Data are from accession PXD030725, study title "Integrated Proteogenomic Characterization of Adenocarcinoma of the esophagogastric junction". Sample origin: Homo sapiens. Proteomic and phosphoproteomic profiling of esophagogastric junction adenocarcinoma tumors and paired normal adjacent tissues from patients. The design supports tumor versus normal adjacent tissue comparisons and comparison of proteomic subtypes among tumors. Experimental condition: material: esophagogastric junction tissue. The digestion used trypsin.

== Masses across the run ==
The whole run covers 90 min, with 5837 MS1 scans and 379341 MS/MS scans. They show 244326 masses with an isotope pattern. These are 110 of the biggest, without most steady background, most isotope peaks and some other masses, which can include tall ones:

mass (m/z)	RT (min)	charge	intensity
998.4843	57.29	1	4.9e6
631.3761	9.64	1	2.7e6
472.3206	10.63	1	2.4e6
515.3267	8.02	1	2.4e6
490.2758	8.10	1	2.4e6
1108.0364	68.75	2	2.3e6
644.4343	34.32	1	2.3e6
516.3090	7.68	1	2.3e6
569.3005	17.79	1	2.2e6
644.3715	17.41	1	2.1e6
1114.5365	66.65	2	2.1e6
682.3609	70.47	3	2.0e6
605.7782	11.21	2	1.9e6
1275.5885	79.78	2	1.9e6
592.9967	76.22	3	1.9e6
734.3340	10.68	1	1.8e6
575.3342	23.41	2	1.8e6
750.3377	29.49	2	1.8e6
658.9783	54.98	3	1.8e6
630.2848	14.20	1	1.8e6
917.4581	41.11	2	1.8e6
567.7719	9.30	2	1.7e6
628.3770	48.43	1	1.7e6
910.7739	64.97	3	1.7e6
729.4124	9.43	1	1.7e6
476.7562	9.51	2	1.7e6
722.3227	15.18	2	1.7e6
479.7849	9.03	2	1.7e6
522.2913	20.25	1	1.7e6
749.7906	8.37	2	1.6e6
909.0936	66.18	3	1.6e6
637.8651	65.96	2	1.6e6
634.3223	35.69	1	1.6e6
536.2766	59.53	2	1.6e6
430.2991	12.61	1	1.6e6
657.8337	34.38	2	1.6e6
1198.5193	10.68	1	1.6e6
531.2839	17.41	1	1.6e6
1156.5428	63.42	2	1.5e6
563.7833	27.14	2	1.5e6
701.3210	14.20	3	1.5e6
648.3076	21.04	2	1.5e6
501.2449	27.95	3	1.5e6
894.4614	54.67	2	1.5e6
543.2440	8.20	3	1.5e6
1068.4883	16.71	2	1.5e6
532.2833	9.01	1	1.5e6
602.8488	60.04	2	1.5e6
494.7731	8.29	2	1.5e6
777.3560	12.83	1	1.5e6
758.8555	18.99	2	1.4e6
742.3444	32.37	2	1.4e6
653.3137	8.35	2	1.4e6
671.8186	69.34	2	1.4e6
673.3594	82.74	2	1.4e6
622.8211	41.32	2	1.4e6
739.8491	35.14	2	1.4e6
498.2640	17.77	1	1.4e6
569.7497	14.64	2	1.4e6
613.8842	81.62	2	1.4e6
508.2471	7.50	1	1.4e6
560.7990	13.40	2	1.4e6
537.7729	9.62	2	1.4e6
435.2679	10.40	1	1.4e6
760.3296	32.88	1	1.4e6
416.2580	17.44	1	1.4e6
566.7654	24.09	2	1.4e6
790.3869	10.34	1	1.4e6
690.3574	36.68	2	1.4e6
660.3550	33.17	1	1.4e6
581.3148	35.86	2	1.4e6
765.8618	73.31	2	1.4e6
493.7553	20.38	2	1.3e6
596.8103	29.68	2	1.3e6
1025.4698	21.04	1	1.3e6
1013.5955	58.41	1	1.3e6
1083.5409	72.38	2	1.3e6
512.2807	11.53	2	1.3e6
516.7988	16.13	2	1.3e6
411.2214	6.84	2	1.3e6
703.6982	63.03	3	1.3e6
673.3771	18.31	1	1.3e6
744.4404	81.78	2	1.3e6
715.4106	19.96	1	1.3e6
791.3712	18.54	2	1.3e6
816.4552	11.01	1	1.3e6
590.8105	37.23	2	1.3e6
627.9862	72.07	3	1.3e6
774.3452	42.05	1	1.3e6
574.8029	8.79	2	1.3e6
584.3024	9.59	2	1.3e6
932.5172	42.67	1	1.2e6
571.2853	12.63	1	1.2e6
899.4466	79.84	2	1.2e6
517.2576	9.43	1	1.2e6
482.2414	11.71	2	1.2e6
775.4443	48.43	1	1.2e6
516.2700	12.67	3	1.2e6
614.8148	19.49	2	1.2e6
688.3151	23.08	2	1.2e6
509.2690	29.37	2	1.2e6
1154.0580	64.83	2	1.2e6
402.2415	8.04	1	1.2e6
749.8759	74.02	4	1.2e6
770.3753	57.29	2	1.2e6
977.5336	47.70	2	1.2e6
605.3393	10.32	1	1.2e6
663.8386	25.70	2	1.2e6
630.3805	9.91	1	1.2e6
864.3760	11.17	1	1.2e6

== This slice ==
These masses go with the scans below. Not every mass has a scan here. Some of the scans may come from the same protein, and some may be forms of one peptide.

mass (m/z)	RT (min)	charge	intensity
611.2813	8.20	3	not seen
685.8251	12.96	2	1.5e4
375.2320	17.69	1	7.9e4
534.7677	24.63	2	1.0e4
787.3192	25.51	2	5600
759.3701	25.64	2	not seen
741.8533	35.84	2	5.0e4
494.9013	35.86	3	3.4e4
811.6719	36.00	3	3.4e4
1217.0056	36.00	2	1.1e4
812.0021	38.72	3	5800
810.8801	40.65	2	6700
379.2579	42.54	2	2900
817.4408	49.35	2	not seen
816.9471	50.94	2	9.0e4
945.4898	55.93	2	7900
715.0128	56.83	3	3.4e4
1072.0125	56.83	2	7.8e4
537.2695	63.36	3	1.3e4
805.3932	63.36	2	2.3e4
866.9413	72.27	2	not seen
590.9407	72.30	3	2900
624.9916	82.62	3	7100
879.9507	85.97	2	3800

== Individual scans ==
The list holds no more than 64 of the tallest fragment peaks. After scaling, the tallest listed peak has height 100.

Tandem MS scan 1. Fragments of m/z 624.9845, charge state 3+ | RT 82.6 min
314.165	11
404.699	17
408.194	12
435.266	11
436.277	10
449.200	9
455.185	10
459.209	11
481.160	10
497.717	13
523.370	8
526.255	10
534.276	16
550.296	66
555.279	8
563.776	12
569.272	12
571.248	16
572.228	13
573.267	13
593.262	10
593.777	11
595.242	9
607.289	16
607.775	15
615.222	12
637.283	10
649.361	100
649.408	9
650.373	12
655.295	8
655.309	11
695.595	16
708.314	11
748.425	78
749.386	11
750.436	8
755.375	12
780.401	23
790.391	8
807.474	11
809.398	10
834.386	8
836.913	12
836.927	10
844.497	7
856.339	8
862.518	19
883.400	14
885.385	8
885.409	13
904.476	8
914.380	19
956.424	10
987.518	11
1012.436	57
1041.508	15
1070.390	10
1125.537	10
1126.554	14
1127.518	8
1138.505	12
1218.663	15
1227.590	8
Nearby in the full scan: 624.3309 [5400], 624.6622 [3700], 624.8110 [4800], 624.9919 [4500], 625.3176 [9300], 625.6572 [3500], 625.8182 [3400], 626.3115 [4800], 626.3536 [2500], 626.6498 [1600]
Peptide: TVTDHTPMEIVVDIFR [very strong, 99%]
Protein: H(+)/Cl(-) exchange transporter 3 (CLCN3, P51790)
What each peak is: 435.266 (y3) | 455.185 (int(TDHT)) | 497.717 (b9-H2O 2+) | 550.296 (y4) | 637.283 (b6-H2O) | 649.361 (y5) | 655.309 (b6) | 748.425 (y6) | 836.927 (y14 2+) | 844.497 (y7-NH3) | 883.400 (b8) | 1012.436 (b9) | 1125.537 (b10) | 1218.663 (y10)

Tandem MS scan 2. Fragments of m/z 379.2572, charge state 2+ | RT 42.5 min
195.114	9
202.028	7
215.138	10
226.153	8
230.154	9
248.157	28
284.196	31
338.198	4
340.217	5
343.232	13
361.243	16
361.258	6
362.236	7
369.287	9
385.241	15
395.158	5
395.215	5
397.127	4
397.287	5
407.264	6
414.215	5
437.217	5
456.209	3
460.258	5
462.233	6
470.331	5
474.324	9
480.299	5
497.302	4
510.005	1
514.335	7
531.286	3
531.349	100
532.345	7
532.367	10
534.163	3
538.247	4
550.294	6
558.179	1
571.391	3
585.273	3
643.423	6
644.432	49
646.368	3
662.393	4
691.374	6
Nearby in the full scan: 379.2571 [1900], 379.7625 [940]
Peptide: LLGIITK [strong, 90%]
Protein: H(+)/Cl(-) exchange transporter 3 (CLCN3, P51790) (or a close relative)
What each peak is: 215.138 (int(IT)) | 248.157 (y2) | 284.196 (b3) | 343.232 (y3-H2O) | 361.243 (y3) | 385.241 (int(GIIT)) | 474.324 (y4) | 531.349 (y5) | 644.432 (y6)

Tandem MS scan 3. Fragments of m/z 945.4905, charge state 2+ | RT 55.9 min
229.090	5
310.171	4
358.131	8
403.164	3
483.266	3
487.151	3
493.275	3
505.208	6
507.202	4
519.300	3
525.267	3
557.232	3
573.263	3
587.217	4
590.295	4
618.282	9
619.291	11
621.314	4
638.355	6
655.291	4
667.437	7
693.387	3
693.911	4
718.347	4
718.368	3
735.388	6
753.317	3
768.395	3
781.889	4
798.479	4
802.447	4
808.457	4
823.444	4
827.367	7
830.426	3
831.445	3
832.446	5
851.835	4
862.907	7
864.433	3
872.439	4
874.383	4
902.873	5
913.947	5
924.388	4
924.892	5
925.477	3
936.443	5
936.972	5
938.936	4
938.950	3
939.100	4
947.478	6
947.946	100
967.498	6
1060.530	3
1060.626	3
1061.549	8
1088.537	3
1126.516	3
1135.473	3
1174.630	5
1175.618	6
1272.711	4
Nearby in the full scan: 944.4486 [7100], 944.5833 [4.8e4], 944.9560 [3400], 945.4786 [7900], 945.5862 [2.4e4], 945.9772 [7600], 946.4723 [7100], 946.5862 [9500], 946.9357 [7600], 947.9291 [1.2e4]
Peptide: NNEFIVIHN(deam)GIITNYK [very strong, 98%]
Protein: Glutamine--fructose-6-phosphate aminotransferase [isomerizing] 1 (GFPT1, Q06210)
What each peak is: 229.090 (b2) | 310.171 (y2) | 358.131 (b3) | 505.208 (b4) | 525.267 (y4) | 590.295 (a5) | 618.282 (b5) | 621.314 (y5-NH3) | 638.355 (y5) | 693.387 (y12 2+) | 781.889 (b14-H2O 2+) | 802.447 (a7) | 808.457 (y7) | 830.426 (b7) | 831.445 (y14 2+) | 872.439 (b15 2+) | 936.972 (precursor-NH3 2+) | 967.498 (b8) | 1060.530 (y9) | 1272.711 (y11)

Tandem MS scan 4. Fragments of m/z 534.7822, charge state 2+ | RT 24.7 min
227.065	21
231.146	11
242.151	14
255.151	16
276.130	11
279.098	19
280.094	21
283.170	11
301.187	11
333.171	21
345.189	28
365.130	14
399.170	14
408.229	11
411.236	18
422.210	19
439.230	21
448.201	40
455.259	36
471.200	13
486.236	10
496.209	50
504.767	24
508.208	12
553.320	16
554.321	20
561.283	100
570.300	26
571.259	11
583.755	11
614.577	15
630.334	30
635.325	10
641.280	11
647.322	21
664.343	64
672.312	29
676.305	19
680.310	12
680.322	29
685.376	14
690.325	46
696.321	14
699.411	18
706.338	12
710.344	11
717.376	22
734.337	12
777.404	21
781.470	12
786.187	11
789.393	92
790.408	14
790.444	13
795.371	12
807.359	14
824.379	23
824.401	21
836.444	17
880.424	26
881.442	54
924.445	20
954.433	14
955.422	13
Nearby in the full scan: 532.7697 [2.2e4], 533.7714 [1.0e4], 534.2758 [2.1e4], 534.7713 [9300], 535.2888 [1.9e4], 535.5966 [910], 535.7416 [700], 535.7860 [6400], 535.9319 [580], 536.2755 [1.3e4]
Peptide: unknown

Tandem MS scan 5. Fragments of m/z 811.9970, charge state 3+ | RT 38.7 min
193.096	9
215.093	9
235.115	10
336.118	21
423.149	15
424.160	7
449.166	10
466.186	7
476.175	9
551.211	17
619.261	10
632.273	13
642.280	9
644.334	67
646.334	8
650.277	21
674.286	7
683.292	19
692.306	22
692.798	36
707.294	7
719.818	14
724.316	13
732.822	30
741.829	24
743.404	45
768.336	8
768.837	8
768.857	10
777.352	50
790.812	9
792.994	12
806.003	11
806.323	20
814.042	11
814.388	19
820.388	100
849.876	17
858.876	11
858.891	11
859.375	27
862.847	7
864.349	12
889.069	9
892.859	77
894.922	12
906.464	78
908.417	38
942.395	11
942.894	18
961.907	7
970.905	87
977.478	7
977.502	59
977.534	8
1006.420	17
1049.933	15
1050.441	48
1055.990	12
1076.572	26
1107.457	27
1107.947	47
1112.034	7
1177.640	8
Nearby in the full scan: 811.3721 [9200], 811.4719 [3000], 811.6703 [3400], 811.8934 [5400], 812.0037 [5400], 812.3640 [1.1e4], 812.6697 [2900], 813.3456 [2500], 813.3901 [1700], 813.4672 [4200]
Peptide: GYDSAGVGFDGGN(deam)DKDWEANAC(cam)K [moderate, 65%]
Protein: Glutamine--fructose-6-phosphate aminotransferase [isomerizing] 1 (GFPT1, Q06210), if the peptide is right
What each peak is: 193.096 (a2) | 336.118 (b3) | 423.149 (b4) | 476.175 (b5-H2O) | 551.211 (b6) | 632.273 (b7-H2O) | 650.277 (b7) | 674.286 (y6-H2O) | 692.306 (y6) | 707.294 (b8) | 790.812 (y14 2+) | 792.994 (y22 3+) | 806.003 (precursor-H2O 3+) | 806.323 (precursor-NH3 3+) | 862.847 (b17-H2O 2+) | 864.349 (y15 2+) | 892.859 (y16 2+) | 942.395 (y17 2+) | 942.894 (y17 2+ 13C) | 961.907 (y18-H2O 2+) | 970.905 (y18 2+) | 1006.420 (y19 2+) | 1049.933 (y20 2+) | 1107.457 (y21 2+)

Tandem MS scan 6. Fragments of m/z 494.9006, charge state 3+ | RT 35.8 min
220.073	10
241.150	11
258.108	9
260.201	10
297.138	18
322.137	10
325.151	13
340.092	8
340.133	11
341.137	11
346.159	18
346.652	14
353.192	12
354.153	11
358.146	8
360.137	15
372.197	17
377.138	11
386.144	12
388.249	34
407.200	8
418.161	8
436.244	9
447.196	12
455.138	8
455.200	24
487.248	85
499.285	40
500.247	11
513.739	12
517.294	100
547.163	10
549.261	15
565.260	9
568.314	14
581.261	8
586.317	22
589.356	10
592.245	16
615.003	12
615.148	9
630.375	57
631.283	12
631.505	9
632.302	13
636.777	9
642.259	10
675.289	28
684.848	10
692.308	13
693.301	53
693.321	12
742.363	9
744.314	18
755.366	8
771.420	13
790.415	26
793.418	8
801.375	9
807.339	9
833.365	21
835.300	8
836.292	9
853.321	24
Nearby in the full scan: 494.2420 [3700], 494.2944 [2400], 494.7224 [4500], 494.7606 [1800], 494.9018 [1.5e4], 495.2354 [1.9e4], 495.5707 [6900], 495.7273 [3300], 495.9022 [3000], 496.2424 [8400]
Peptide: GYHYATC(cam)LEGALK [very strong, 99%]
Protein: Glutamine--fructose-6-phosphate aminotransferase [isomerizing] 1 (GFPT1, Q06210)
What each peak is: 258.108 (int(EGA)) | 260.201 (y2) | 340.133 (b3-H2O) | 358.146 (b3) | 388.249 (y4) | 418.161 (b7-H2O 2+) | 499.285 (y5-H2O) | 517.294 (y5) | 592.245 (b5) | 630.375 (y6) | 675.289 (b6-H2O) | 693.301 (b6) | 790.415 (y7) | 835.300 (b7-H2O) | 853.321 (b7)

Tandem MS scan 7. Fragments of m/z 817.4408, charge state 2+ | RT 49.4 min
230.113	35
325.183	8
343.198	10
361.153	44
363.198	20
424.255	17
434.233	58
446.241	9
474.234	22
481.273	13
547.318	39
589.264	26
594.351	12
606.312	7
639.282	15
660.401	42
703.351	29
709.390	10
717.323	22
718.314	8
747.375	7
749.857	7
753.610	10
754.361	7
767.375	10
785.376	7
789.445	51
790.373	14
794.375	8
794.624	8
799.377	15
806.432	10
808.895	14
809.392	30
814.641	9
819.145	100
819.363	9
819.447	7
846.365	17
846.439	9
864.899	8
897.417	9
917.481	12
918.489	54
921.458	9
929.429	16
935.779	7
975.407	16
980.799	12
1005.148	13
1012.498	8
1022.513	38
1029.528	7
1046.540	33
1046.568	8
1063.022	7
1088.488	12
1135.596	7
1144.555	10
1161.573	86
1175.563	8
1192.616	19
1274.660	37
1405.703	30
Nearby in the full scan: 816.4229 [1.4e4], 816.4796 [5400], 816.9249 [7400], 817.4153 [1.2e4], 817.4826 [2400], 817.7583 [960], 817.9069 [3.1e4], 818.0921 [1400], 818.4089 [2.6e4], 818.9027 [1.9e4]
Peptide: GALTVGITN(deam)TVGSSISR [strong, 90%]
Protein: Glutamine--fructose-6-phosphate aminotransferase [isomerizing] 1 (GFPT1, Q06210)
What each peak is: 325.183 (b4-H2O) | 343.198 (b4) | 424.255 (b5-H2O) | 481.273 (b6-H2O) | 594.351 (b7-H2O) | 606.312 (y6) | 806.432 (y8) | 921.458 (y9) | 1022.513 (y10) | 1135.596 (y11) | 1192.616 (y12) | 1274.660 (y13-NH3)

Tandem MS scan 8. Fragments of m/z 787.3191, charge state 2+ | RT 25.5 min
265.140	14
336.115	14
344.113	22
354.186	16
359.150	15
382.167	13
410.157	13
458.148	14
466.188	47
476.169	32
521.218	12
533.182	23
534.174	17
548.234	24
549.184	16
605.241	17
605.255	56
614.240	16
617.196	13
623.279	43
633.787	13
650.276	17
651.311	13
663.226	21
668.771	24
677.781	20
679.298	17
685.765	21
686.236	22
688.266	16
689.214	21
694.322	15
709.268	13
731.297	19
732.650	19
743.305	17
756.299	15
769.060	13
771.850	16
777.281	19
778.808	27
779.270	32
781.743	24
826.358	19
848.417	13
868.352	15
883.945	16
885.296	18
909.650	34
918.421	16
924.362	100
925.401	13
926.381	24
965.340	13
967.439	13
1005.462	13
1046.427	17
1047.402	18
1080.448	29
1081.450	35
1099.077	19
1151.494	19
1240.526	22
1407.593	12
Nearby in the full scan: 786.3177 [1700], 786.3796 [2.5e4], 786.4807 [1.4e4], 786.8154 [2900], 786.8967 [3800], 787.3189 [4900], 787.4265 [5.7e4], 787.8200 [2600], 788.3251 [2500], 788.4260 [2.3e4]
Peptide: GYDSAGVGFDGGNDKD [moderate, 80%]
Protein: Glutamine--fructose-6-phosphate aminotransferase [isomerizing] 1 (GFPT1, Q06210), if the peptide is right
What each peak is: 336.115 (b3) | 359.150 (y3-H2O) | 476.169 (b5-H2O) | 548.234 (y5) | 605.255 (y6) | 650.276 (b7) | 668.771 (y14-NH3 2+) | 778.808 (precursor-NH3 2+) | 924.362 (y9) | 1080.448 (y11) | 1081.450 (y11 13C) | 1151.494 (y12)

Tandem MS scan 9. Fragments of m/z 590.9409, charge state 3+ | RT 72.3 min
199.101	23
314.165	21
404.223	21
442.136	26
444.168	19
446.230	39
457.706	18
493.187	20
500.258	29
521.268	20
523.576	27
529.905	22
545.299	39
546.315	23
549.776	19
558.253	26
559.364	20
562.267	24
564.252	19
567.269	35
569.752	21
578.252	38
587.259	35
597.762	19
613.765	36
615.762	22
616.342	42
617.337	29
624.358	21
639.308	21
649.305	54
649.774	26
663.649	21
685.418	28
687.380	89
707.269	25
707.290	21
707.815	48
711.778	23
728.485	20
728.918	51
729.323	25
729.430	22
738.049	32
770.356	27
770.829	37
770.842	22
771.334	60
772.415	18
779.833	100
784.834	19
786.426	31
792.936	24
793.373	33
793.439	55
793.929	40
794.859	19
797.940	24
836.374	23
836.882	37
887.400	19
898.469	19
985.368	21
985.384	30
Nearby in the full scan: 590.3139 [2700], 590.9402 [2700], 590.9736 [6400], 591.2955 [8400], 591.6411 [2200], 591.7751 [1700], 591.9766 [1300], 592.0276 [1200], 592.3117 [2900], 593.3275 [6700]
Peptide: VIFLEDDDVAAVVDGR plus a calcium ion in place of two protons (+37.947 Da), site not determined [strong, 90%]
Protein: Glutamine--fructose-6-phosphate aminotransferase [isomerizing] 1 (GFPT1, Q06210)
What each peak is: 446.230 (y4) | 545.299 (y5) | 616.342 (y6) | 649.774 (y12 2+) | 687.380 (y7) | 770.829 (y14-H2O 2+) | 771.334 (y14-NH3 2+) | 779.833 (y14 2+) | 836.374 (y15 2+) | 836.882 (y15 2+ 13C) | 985.384 (b8)

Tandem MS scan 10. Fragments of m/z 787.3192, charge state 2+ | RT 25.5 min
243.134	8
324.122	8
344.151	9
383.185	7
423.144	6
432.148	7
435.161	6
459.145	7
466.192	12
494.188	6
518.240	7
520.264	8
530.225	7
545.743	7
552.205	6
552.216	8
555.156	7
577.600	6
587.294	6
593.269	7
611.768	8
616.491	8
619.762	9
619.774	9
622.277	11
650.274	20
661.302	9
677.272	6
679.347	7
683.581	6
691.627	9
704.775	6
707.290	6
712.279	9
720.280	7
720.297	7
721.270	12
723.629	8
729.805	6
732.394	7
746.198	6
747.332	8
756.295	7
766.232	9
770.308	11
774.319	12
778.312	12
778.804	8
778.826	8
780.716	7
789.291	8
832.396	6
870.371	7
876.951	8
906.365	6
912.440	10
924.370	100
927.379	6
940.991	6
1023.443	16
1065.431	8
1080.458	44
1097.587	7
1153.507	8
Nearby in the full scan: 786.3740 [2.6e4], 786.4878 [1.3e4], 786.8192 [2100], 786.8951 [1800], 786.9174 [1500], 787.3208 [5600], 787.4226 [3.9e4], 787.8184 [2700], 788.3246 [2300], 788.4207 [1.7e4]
Peptide: GYDSAGVGFDGGNDKD [very strong, 99%]
Protein: Glutamine--fructose-6-phosphate aminotransferase [isomerizing] 1 (GFPT1, Q06210)
What each peak is: 423.144 (b4) | 466.192 (a5) | 494.188 (b5) | 530.225 (y5-H2O) | 619.774 (y13 2+) | 650.274 (b7) | 677.272 (y14 2+) | 707.290 (b8) | 712.279 (b15-NH3 2+) | 720.280 (y7) | 778.312 (precursor-H2O 2+) | 778.804 (precursor-NH3 2+) | 906.365 (y9-H2O) | 924.370 (y9) | 1023.443 (y10) | 1065.431 (b12-H2O) | 1080.458 (y11)

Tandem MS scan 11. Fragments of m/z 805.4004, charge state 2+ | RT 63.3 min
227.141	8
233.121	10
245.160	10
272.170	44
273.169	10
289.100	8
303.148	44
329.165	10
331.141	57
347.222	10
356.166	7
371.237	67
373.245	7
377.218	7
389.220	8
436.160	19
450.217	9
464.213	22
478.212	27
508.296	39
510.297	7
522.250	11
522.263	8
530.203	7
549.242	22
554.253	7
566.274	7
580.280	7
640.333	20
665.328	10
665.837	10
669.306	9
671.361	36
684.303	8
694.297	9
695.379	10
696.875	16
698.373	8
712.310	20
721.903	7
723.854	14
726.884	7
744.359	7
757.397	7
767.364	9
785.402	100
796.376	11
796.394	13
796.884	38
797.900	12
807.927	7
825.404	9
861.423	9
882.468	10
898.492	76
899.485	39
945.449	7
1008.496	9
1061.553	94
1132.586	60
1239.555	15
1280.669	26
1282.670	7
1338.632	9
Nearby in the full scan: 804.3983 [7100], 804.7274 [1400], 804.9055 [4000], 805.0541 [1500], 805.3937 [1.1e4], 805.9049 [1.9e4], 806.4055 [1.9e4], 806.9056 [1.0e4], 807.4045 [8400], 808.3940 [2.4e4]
Peptide: C(cam)GIFAYLNYHVPR [very strong, 99%]
Protein: Glutamine--fructose-6-phosphate aminotransferase [isomerizing] 1 (GFPT1, Q06210)
What each peak is: 272.170 (y2) | 303.148 (a3) | 331.141 (b3) | 371.237 (y3) | 389.220 (int(GIFA)) | 450.217 (a4) | 478.212 (b4) | 508.296 (y4) | 549.242 (b5) | 640.333 (y10 2+) | 671.361 (y5) | 694.297 (b6-H2O) | 696.875 (y11 2+) | 712.310 (b6) | 785.402 (y6) | 796.394 (precursor-H2O 2+) | 796.884 (precursor-NH3 2+) | 825.404 (b7) | 898.492 (y7) | 1061.553 (y8) | 1132.586 (y9) | 1239.555 (b10) | 1338.632 (b11)

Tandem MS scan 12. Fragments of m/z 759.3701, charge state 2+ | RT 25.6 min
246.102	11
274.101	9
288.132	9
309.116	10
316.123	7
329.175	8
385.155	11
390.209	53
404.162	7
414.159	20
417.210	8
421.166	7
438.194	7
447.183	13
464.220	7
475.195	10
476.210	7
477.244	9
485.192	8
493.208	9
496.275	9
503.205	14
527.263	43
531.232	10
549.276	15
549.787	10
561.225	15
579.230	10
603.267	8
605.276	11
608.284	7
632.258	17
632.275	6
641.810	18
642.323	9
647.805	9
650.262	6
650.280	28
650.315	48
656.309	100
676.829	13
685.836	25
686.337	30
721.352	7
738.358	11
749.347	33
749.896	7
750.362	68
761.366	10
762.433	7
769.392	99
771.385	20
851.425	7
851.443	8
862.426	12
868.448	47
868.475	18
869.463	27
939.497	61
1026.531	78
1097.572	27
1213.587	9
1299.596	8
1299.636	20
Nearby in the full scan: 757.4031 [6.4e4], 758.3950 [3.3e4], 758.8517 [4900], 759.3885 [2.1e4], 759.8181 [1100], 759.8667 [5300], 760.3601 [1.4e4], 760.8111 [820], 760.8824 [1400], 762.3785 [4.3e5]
Peptide: FASDASAVIEHTNR [very strong, 99%]
Protein: Glutamine--fructose-6-phosphate aminotransferase [isomerizing] 1 (GFPT1, Q06210)
What each peak is: 274.101 (int(ASD)) | 288.132 (b3-H2O) | 390.209 (y3) | 421.166 (b4) | 527.263 (y4) | 561.225 (b6-H2O) | 579.230 (b6) | 632.275 (b7-H2O) | 641.810 (y12-NH3 2+) | 650.280 (b7) | 650.315 (y12 2+) | 656.309 (y5) | 676.829 (y13-H2O 2+) | 685.836 (y13 2+) | 686.337 (y13 2+ 13C) | 721.352 (a8) | 749.347 (b8) | 750.362 (precursor-H2O 2+) | 769.392 (y6) | 851.443 (y7-NH3) | 862.426 (b9) | 868.475 (y7) | 939.497 (y8) | 1026.531 (y9) | 1097.572 (y10) | 1299.636 (y12)

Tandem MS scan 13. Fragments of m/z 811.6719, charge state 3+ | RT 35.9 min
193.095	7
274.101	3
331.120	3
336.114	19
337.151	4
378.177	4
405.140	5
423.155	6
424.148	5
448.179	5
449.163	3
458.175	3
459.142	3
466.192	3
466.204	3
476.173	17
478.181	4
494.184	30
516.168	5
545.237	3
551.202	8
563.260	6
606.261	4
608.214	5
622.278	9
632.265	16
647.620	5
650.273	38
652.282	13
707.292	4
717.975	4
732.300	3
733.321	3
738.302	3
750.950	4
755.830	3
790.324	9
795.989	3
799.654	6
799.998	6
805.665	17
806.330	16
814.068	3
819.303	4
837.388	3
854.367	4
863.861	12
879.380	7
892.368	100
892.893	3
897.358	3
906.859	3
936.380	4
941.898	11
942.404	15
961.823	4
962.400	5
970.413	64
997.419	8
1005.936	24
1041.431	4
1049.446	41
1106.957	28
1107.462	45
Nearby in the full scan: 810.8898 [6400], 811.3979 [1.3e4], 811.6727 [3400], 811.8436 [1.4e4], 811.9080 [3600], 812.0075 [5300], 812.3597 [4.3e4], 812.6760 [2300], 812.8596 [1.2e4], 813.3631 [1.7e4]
Against scan 10, the neutral mass is about 859.37 Da heavier. The peaks in common include scan 10's b4, b5, b7 and b8. Moved by the same mass, divided by the ion's charge: scan 10's y13 2+ to 1049.446 (y20 2+ here), y14 2+ to 1106.957 (y21 2+ here).
Peptide: GYDSAGVGFDGGNDKDWEANAC(cam)K [strong, 90%]
Protein: Glutamine--fructose-6-phosphate aminotransferase [isomerizing] 1 (GFPT1, Q06210)
What each peak is: 193.095 (a2) | 274.101 (int(DSA)) | 336.114 (b3) | 378.177 (y3) | 405.140 (b4-H2O) | 423.155 (b4) | 466.192 (a5) | 476.173 (b5-H2O) | 494.184 (b5) | 545.237 (int(DKDW)) | 551.202 (b6) | 563.260 (y5) | 622.278 (a7) | 632.265 (b7-H2O) | 650.273 (b7) | 707.292 (b8) | 790.324 (y14 2+) | 805.665 (precursor-H2O 3+) | 854.367 (b9) | 863.861 (y15 2+) | 892.368 (y16 2+) | 941.898 (y17 2+) | 942.404 (y17 2+ 13C) | 962.400 (b19-H2O 2+) | 970.413 (y18 2+) | 997.419 (y19-NH3 2+) | 1005.936 (y19 2+) | 1049.446 (y20 2+) | 1106.957 (y21 2+) | 1107.462 (y21 2+ 13C)

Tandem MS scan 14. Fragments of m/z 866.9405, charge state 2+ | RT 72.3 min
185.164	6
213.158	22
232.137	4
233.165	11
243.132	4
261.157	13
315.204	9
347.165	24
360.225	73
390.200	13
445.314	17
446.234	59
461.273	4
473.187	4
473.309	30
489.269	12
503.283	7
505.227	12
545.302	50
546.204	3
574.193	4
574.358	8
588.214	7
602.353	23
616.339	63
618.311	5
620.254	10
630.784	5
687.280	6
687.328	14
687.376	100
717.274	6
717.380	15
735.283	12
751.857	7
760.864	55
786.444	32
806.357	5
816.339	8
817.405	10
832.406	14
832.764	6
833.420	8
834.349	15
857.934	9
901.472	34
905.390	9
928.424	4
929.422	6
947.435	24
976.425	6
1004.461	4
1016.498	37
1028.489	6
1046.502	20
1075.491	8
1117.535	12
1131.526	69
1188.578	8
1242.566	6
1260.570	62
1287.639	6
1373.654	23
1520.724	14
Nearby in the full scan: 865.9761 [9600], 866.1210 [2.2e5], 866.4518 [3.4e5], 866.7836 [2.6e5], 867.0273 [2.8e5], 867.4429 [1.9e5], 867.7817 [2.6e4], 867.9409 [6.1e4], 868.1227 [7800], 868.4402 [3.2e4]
Relative to scan 9, this peptide measures about 37.93 Da lighter. The peaks in common include that scan's y4, y5, y6 and y7. Shifted by that mass, divided by the ion's charge: scan 9's b8 to 947.435, y14 2+ to 760.864, y15 2+ to 817.405.
Peptide: VIFLEDDDVAAVVDGR [very strong, 99%]
Protein: Glutamine--fructose-6-phosphate aminotransferase [isomerizing] 1 (GFPT1, Q06210)
What each peak is: 185.164 (a2) | 213.158 (b2) | 232.137 (y2) | 233.165 (int(IF-CO)) | 243.132 (int(LE)) | 261.157 (int(IF)) | 347.165 (y3) | 360.225 (b3) | 390.200 (int(FLE)) | 445.314 (a4) | 446.234 (y4) | 473.187 (int(LEDD)) | 473.309 (b4) | 503.283 (int(IFLE)) | 505.227 (int(FLED)) | 545.302 (y5) | 574.358 (a5) | 602.353 (b5) | 616.339 (y6) | 630.784 (y12 2+) | 687.328 (y13 2+) | 687.376 (y7) | 717.380 (b6) | 751.857 (y14-H2O 2+) | 760.864 (y14 2+) | 786.444 (y8) | 817.405 (y15 2+) | 832.406 (b7) | 857.934 (precursor-H2O 2+) | 901.472 (y9) | 929.422 (b8-H2O) | 947.435 (b8) | 1016.498 (y10) | 1028.489 (b9-H2O) | 1046.502 (b9) | 1117.535 (b10) | 1131.526 (y11) | 1188.578 (b11) | 1242.566 (y12-H2O) | 1260.570 (y12) | 1287.639 (b12) | 1373.654 (y13) | 1520.724 (y14)

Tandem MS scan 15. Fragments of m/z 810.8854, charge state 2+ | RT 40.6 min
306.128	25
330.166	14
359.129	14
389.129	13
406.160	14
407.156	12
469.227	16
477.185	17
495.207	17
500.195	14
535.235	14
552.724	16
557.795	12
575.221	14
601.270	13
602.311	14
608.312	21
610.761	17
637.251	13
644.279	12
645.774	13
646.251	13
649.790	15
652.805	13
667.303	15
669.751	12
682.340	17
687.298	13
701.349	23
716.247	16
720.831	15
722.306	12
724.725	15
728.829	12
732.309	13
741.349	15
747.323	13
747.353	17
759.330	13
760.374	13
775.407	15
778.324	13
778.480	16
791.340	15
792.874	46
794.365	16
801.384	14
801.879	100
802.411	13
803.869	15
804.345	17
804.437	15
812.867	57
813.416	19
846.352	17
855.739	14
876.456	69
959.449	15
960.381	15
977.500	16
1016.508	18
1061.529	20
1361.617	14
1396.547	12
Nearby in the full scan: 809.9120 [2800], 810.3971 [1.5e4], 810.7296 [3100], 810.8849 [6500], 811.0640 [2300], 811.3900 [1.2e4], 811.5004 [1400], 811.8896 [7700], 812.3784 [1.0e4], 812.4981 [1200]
Peptide: EEFTHTTLAADVMR [weak, 60%]
Protein: H(+)/Cl(-) exchange transporter 3 (CLCN3, P51790), if the peptide is right
What each peak is: 406.160 (b3) | 557.795 (y10 2+) | 608.312 (y11 2+) | 644.279 (b5) | 775.407 (y7) | 801.879 (precursor-H2O 2+) | 846.352 (b7) | 876.456 (y8) | 959.449 (b8) | 977.500 (y9)

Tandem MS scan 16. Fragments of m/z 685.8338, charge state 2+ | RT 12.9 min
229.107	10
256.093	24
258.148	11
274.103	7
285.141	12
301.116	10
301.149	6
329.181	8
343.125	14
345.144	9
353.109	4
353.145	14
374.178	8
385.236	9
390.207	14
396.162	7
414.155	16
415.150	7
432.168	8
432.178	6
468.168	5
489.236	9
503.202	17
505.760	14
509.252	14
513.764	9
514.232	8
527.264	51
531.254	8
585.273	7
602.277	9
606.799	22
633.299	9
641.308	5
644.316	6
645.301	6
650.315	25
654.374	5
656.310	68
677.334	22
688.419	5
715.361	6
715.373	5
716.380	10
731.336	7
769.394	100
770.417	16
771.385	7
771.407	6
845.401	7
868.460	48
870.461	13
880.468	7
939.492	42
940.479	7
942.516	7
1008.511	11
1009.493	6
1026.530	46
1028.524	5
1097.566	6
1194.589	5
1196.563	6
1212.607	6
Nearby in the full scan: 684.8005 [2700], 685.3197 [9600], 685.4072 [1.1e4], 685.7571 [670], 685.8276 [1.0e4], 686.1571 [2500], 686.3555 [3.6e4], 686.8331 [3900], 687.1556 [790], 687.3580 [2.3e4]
Compared with scan 12, this peptide measures about 147.07 Da lighter. Shared peaks include scan 12's y4, y5, y6, y7, y8, y9, y10 and y12 2+. Shifted by that mass: that scan's b6 to 432.168 (b5 here), b7 to 503.202 (b6 here), b8 to 602.277 (b7 here), b9 to 715.361 (b8 here).
Peptide: ASDASAVIEHTNR [very strong, 99%]
Protein: Glutamine--fructose-6-phosphate aminotransferase [isomerizing] 1 (GFPT1, Q06210)
What each peak is: 256.093 (b3-H2O) | 274.103 (b3) | 329.181 (int(ASAV)) | 345.144 (b4) | 390.207 (y3) | 414.155 (b5-H2O) | 432.168 (b5) | 503.202 (b6) | 509.252 (y4-H2O) | 513.764 (y9 2+) | 527.264 (y4) | 602.277 (b7) | 606.799 (y11 2+) | 641.308 (y12-H2O 2+) | 650.315 (y12 2+) | 656.310 (y5) | 715.361 (b8) | 769.394 (y6) | 868.460 (y7) | 939.492 (y8) | 1008.511 (y9-H2O) | 1009.493 (y9-NH3) | 1026.530 (y9) | 1097.566 (y10) | 1194.589 (y11-H2O) | 1196.563 (b12) | 1212.607 (y11)

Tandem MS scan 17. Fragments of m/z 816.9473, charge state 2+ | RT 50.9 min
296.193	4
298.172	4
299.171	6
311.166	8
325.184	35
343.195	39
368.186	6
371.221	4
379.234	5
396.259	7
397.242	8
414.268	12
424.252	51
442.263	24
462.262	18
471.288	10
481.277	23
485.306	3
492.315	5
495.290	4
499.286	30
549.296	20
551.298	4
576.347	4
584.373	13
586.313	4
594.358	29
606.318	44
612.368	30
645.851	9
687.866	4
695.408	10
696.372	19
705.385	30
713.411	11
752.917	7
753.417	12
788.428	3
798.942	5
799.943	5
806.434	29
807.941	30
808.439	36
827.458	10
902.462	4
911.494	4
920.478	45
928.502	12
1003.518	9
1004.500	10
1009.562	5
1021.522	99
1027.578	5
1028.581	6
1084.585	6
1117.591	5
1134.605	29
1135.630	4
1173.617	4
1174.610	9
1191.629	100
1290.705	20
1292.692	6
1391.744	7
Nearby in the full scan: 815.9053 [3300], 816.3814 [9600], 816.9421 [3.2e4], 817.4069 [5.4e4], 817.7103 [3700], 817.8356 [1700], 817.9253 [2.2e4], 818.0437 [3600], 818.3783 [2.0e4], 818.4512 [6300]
Relative to scan 7, the neutral mass is about 0.99 Da lighter. The peaks in common include scan 7's b4, y6 and y8. Shifted by that mass: scan 7's y9 to 920.478, y10 to 1021.522, y11 to 1134.605, y12 to 1191.629.
Peptide: GALTVGITNTVGSSISR [very strong, 99%]
Protein: Glutamine--fructose-6-phosphate aminotransferase [isomerizing] 1 (GFPT1, Q06210)
What each peak is: 325.184 (b4-H2O) | 343.195 (b4) | 414.268 (a5) | 424.252 (b5-H2O) | 442.263 (b5) | 462.262 (y4) | 471.288 (a6) | 481.277 (b6-H2O) | 499.286 (b6) | 549.296 (y5) | 584.373 (a7) | 594.358 (b7-H2O) | 606.318 (y6) | 612.368 (b7) | 645.851 (y13 2+) | 687.866 (y14-NH3 2+) | 695.408 (b8-H2O) | 696.372 (y14 2+) | 705.385 (y7) | 713.411 (b8) | 752.917 (y15 2+) | 753.417 (y15 2+ 13C) | 788.428 (y16 2+) | 806.434 (y8) | 807.941 (precursor-H2O 2+) | 808.439 (precursor-NH3 2+) | 827.458 (b9) | 902.462 (y9-H2O) | 920.478 (y9) | 928.502 (b10) | 1003.518 (y10-H2O) | 1004.500 (y10-NH3) | 1009.562 (b11-H2O) | 1021.522 (y10) | 1027.578 (b11) | 1028.581 (b11 13C) | 1084.585 (b12) | 1117.591 (y11-NH3) | 1134.605 (y11) | 1173.617 (y12-H2O) | 1174.610 (y12-NH3) | 1191.629 (y12) | 1290.705 (y13) | 1391.744 (y14)

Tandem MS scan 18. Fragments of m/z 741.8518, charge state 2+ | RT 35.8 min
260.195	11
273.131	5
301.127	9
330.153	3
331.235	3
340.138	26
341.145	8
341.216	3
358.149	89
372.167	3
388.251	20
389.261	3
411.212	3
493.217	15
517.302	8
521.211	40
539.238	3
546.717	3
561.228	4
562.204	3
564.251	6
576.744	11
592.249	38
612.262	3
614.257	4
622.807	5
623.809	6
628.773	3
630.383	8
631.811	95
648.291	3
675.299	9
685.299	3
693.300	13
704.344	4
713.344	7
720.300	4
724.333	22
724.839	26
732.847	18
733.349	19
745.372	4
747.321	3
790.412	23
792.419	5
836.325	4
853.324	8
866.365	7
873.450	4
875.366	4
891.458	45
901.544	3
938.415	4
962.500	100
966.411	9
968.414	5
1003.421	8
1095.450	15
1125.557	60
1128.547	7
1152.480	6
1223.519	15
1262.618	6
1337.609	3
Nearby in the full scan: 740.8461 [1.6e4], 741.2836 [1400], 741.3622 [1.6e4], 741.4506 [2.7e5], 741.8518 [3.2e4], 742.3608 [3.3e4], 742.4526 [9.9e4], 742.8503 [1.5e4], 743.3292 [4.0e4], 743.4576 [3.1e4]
The same neutral mass as scan 6, at another charge and at about the same time. Recurring here: that scan's b5, b6, b7, y2, y4, y5, y6 and y7.
Peptide: GYHYATC(cam)LEGALK [very strong, 99%]
Protein: Glutamine--fructose-6-phosphate aminotransferase [isomerizing] 1 (GFPT1, Q06210)
What each peak is: 260.195 (y2) | 301.127 (int(YH)) | 330.153 (a3) | 331.235 (y3) | 340.138 (b3-H2O) | 358.149 (b3) | 372.167 (int(HYA)) | 388.251 (y4) | 493.217 (a4) | 517.302 (y5) | 521.211 (b4) | 576.744 (b10 2+) | 592.249 (b5) | 612.262 (b11 2+) | 622.807 (y11-H2O 2+) | 630.383 (y6) | 631.811 (y11 2+) | 675.299 (b6-H2O) | 693.300 (b6) | 704.344 (y12-H2O 2+) | 713.344 (y12 2+) | 732.847 (precursor-H2O 2+) | 733.349 (precursor-NH3 2+) | 790.412 (y7) | 853.324 (b7) | 873.450 (y8-H2O) | 891.458 (y8) | 938.415 (a8) | 962.500 (y9) | 966.411 (b8) | 1095.450 (b9) | 1125.557 (y10) | 1152.480 (b10) | 1223.519 (b11) | 1262.618 (y11)

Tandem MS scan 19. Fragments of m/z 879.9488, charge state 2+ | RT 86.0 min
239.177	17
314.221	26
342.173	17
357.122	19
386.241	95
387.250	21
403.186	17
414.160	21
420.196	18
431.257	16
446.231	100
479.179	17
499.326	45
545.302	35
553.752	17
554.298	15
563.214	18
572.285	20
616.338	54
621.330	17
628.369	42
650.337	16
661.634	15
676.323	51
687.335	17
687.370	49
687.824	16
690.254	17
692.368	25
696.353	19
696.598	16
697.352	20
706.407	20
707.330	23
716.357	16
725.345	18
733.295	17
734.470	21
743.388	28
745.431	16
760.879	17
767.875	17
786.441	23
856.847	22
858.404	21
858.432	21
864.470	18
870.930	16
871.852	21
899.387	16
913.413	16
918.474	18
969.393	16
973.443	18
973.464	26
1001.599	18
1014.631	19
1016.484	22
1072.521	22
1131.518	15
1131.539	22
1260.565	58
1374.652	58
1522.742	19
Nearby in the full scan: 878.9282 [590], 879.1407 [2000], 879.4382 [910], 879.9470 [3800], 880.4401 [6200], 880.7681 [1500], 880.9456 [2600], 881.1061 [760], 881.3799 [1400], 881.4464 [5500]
Compared with scan 14, the neutral mass is about 26.02 Da heavier. The peaks in common include that scan's y6, y7, y8, y10, y11, y12, y13 2+ and y14 2+. Moved by the same mass: scan 14's b2 to 239.177, b3 to 386.241, b4 to 499.326, b5 to 628.369, b6 to 743.388.
Peptide: (+26)-VIFLEDDDVAAVVDGR [strong, 90%]
Protein: Glutamine--fructose-6-phosphate aminotransferase [isomerizing] 1 (GFPT1, Q06210)
What each peak is: 239.177 (b2) | 386.241 (b3) | 446.231 (y4) | 499.326 (b4) | 545.302 (y5) | 616.338 (y6) | 628.369 (b5) | 687.335 (y13 2+) | 687.370 (y7) | 743.388 (b6) | 760.879 (y14 2+) | 786.441 (y8) | 858.432 (b7) | 870.930 (precursor-H2O 2+) | 973.443 (b8) | 1016.484 (y10) | 1072.521 (b9) | 1131.518 (y11) | 1260.565 (y12)

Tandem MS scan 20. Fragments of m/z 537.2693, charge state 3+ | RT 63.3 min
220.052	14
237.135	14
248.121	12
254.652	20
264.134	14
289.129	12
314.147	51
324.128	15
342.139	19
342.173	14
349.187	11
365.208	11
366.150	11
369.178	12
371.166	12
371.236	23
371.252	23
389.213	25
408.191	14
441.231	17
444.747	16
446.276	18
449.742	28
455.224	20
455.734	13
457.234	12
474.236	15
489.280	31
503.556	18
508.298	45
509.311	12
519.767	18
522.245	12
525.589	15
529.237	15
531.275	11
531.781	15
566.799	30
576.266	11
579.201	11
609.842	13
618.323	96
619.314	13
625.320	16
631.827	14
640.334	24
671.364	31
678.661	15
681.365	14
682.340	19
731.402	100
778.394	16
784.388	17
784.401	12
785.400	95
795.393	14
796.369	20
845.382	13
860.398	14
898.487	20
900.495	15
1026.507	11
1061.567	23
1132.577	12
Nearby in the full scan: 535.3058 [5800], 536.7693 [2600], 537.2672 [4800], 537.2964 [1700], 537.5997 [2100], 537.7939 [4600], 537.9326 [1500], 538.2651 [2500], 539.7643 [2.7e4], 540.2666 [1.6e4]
The same neutral mass as scan 11, in a different charge state and at about the same time. The peaks in common include scan 11's y3, y4, y5, y6, y7, y8, y9 and y10 2+.
Peptide: C(cam)GIFAYLNYHVPR [very strong, 99%]
Protein: Glutamine--fructose-6-phosphate aminotransferase [isomerizing] 1 (GFPT1, Q06210)
What each peak is: 254.652 (y4 2+) | 371.236 (y3) | 441.231 (y7-NH3 2+) | 449.742 (y7 2+) | 508.298 (y4) | 531.275 (y8 2+) | 531.781 (y8 2+ 13C) | 566.799 (y9 2+) | 631.827 (y10-NH3 2+) | 640.334 (y10 2+) | 671.364 (y5) | 785.400 (y6) | 898.487 (y7) | 1061.567 (y8) | 1132.577 (y9)

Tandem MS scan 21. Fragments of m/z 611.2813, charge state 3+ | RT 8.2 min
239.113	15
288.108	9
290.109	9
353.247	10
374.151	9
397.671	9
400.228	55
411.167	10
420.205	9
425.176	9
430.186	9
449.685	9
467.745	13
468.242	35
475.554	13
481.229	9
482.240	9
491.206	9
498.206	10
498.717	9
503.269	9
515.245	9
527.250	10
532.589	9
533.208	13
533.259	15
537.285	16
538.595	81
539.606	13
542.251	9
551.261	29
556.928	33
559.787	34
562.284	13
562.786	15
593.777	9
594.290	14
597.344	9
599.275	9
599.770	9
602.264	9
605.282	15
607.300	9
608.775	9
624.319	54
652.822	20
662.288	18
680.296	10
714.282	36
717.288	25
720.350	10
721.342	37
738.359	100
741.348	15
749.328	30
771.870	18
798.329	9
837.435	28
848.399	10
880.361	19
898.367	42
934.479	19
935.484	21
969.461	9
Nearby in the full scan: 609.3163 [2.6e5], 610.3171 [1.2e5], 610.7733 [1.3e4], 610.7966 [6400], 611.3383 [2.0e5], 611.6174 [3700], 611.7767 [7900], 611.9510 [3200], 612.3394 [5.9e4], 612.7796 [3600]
Peptide: W(diox)ATHGEPSPVNSHPQR [strong, 85%]
Protein: Glutamine--fructose-6-phosphate aminotransferase [isomerizing] 1 (GFPT1, Q06210)
What each peak is: 239.113 (int(TH)) | 290.109 (b2) | 400.228 (y3) | 425.176 (int(THGE)) | 449.685 (b8 2+) | 467.745 (y8 2+) | 498.206 (b9 2+) | 537.285 (y4) | 538.595 (y15 3+) | 559.787 (y10 2+) | 605.282 (precursor-H2O 3+) | 624.319 (y5) | 652.822 (y12 2+) | 714.282 (b6) | 720.350 (y6-H2O) | 721.342 (y13 2+) | 738.359 (y6) | 771.870 (y14 2+) | 837.435 (y7) | 880.361 (b8-H2O) | 898.367 (b8) | 934.479 (y8) | 935.484 (y8 13C)

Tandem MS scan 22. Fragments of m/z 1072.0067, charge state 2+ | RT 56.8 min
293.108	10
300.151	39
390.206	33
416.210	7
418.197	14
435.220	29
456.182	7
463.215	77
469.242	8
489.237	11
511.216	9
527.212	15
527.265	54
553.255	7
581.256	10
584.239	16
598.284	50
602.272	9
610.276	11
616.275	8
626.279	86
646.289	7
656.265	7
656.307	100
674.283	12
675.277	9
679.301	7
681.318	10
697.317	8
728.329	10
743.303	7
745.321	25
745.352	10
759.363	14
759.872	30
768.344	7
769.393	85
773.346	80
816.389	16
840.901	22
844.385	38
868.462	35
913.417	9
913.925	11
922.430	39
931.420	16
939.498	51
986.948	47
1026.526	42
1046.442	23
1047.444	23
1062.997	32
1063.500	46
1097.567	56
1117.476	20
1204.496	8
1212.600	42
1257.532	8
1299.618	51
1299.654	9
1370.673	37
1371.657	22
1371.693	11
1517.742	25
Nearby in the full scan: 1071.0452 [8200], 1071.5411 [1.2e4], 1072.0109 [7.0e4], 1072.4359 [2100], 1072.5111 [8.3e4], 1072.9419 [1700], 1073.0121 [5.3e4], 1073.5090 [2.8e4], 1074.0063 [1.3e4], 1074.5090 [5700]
Relative to scan 12, this peptide measures about 625.27 Da heavier. The peaks in common include scan 12's y4, y5, y6, y7, y8, y9, y10 and y12. Moved by the same mass: scan 12's b4 to 1046.442 (b9 here), b6 to 1204.496 (b11 here).
Peptide: AVEYYFASDASAVIEHTNR [very strong, 99%]
Protein: Glutamine--fructose-6-phosphate aminotransferase [isomerizing] 1 (GFPT1, Q06210)
What each peak is: 300.151 (b3) | 390.206 (y3) | 435.220 (a4) | 463.215 (b4) | 527.265 (y4) | 598.284 (y11-NH3 2+) | 626.279 (b5) | 656.307 (y5) | 745.352 (a6) | 759.363 (y14 2+) | 769.393 (y6) | 773.346 (b6) | 816.389 (a7) | 840.901 (y15 2+) | 844.385 (b7) | 868.462 (y7) | 913.417 (b8-H2O) | 913.925 (y16-NH3 2+) | 922.430 (y16 2+) | 931.420 (b8) | 939.498 (y8) | 986.948 (y17 2+) | 1026.526 (y9) | 1046.442 (b9) | 1047.444 (b9 13C) | 1062.997 (precursor-H2O 2+) | 1063.500 (precursor-NH3 2+) | 1097.567 (y10) | 1117.476 (b10) | 1204.496 (b11) | 1212.600 (y11) | 1257.532 (b12-H2O) | 1299.618 (y12) | 1370.673 (y13) | 1517.742 (y14)

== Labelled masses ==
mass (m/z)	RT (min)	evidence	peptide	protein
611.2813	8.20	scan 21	W(diox)ATHGEPSPVNSHPQR	GFPT1
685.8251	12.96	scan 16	ASDASAVIEHTNR	GFPT1
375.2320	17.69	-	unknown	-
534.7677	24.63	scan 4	unknown	-
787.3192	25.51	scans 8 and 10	GYDSAGVGFDGGNDKD	GFPT1
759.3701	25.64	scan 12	FASDASAVIEHTNR	GFPT1
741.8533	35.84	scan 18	GYHYATC(cam)LEGALK	GFPT1
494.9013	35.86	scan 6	GYHYATC(cam)LEGALK	GFPT1
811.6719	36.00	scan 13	GYDSAGVGFDGGNDKDWEANAC(cam)K	GFPT1
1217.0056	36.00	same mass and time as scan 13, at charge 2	GYDSAGVGFDGGNDKDWEANAC(cam)K	GFPT1
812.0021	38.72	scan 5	GYDSAGVGFDGGN(deam)DKDWEANAC(cam)K (uncertain)	GFPT1, if the peptide is right
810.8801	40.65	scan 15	EEFTHTTLAADVMR (uncertain)	CLCN3, if the peptide is right
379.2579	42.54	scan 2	LLGIITK	CLCN3 (or a close relative)
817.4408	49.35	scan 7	GALTVGITN(deam)TVGSSISR	GFPT1
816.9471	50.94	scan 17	GALTVGITNTVGSSISR	GFPT1
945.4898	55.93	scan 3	NNEFIVIHN(deam)GIITNYK	GFPT1
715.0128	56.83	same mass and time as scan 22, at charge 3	AVEYYFASDASAVIEHTNR	GFPT1
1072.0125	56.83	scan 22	AVEYYFASDASAVIEHTNR	GFPT1
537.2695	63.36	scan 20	C(cam)GIFAYLNYHVPR	GFPT1
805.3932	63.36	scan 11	C(cam)GIFAYLNYHVPR	GFPT1
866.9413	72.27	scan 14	VIFLEDDDVAAVVDGR	GFPT1
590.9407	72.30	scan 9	VIFLEDDDVAAVVDGR and a calcium ion in place of two protons (+37.947 Da), position not fixed by the fragments	GFPT1
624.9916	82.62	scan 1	TVTDHTPMEIVVDIFR	CLCN3
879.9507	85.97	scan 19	(+26)-VIFLEDDDVAAVVDGR	GFPT1

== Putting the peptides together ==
- Scans 1 and 2: 2 peptides of H(+)/Cl(-) exchange transporter 3 (CLCN3, P51790). These scans cover residues 761-776 and 791-797 of its 818 residues. 1 of the peptides could also come from a close relative. Scan 15 may belong here too.
- Scans 3, 6, 7, 9, 10, 11, 12, 13, 14, 16, 17, 18, 19, 20, 21 and 22: 11 peptides of Glutamine--fructose-6-phosphate aminotransferase [isomerizing] 1 (GFPT1, Q06210). These scans cover residues 2-14, 34-56, 96-111, 115-130, 272-306, 458-474 and 564-576 of its 699 residues. Scans 5 and 8 may belong here too.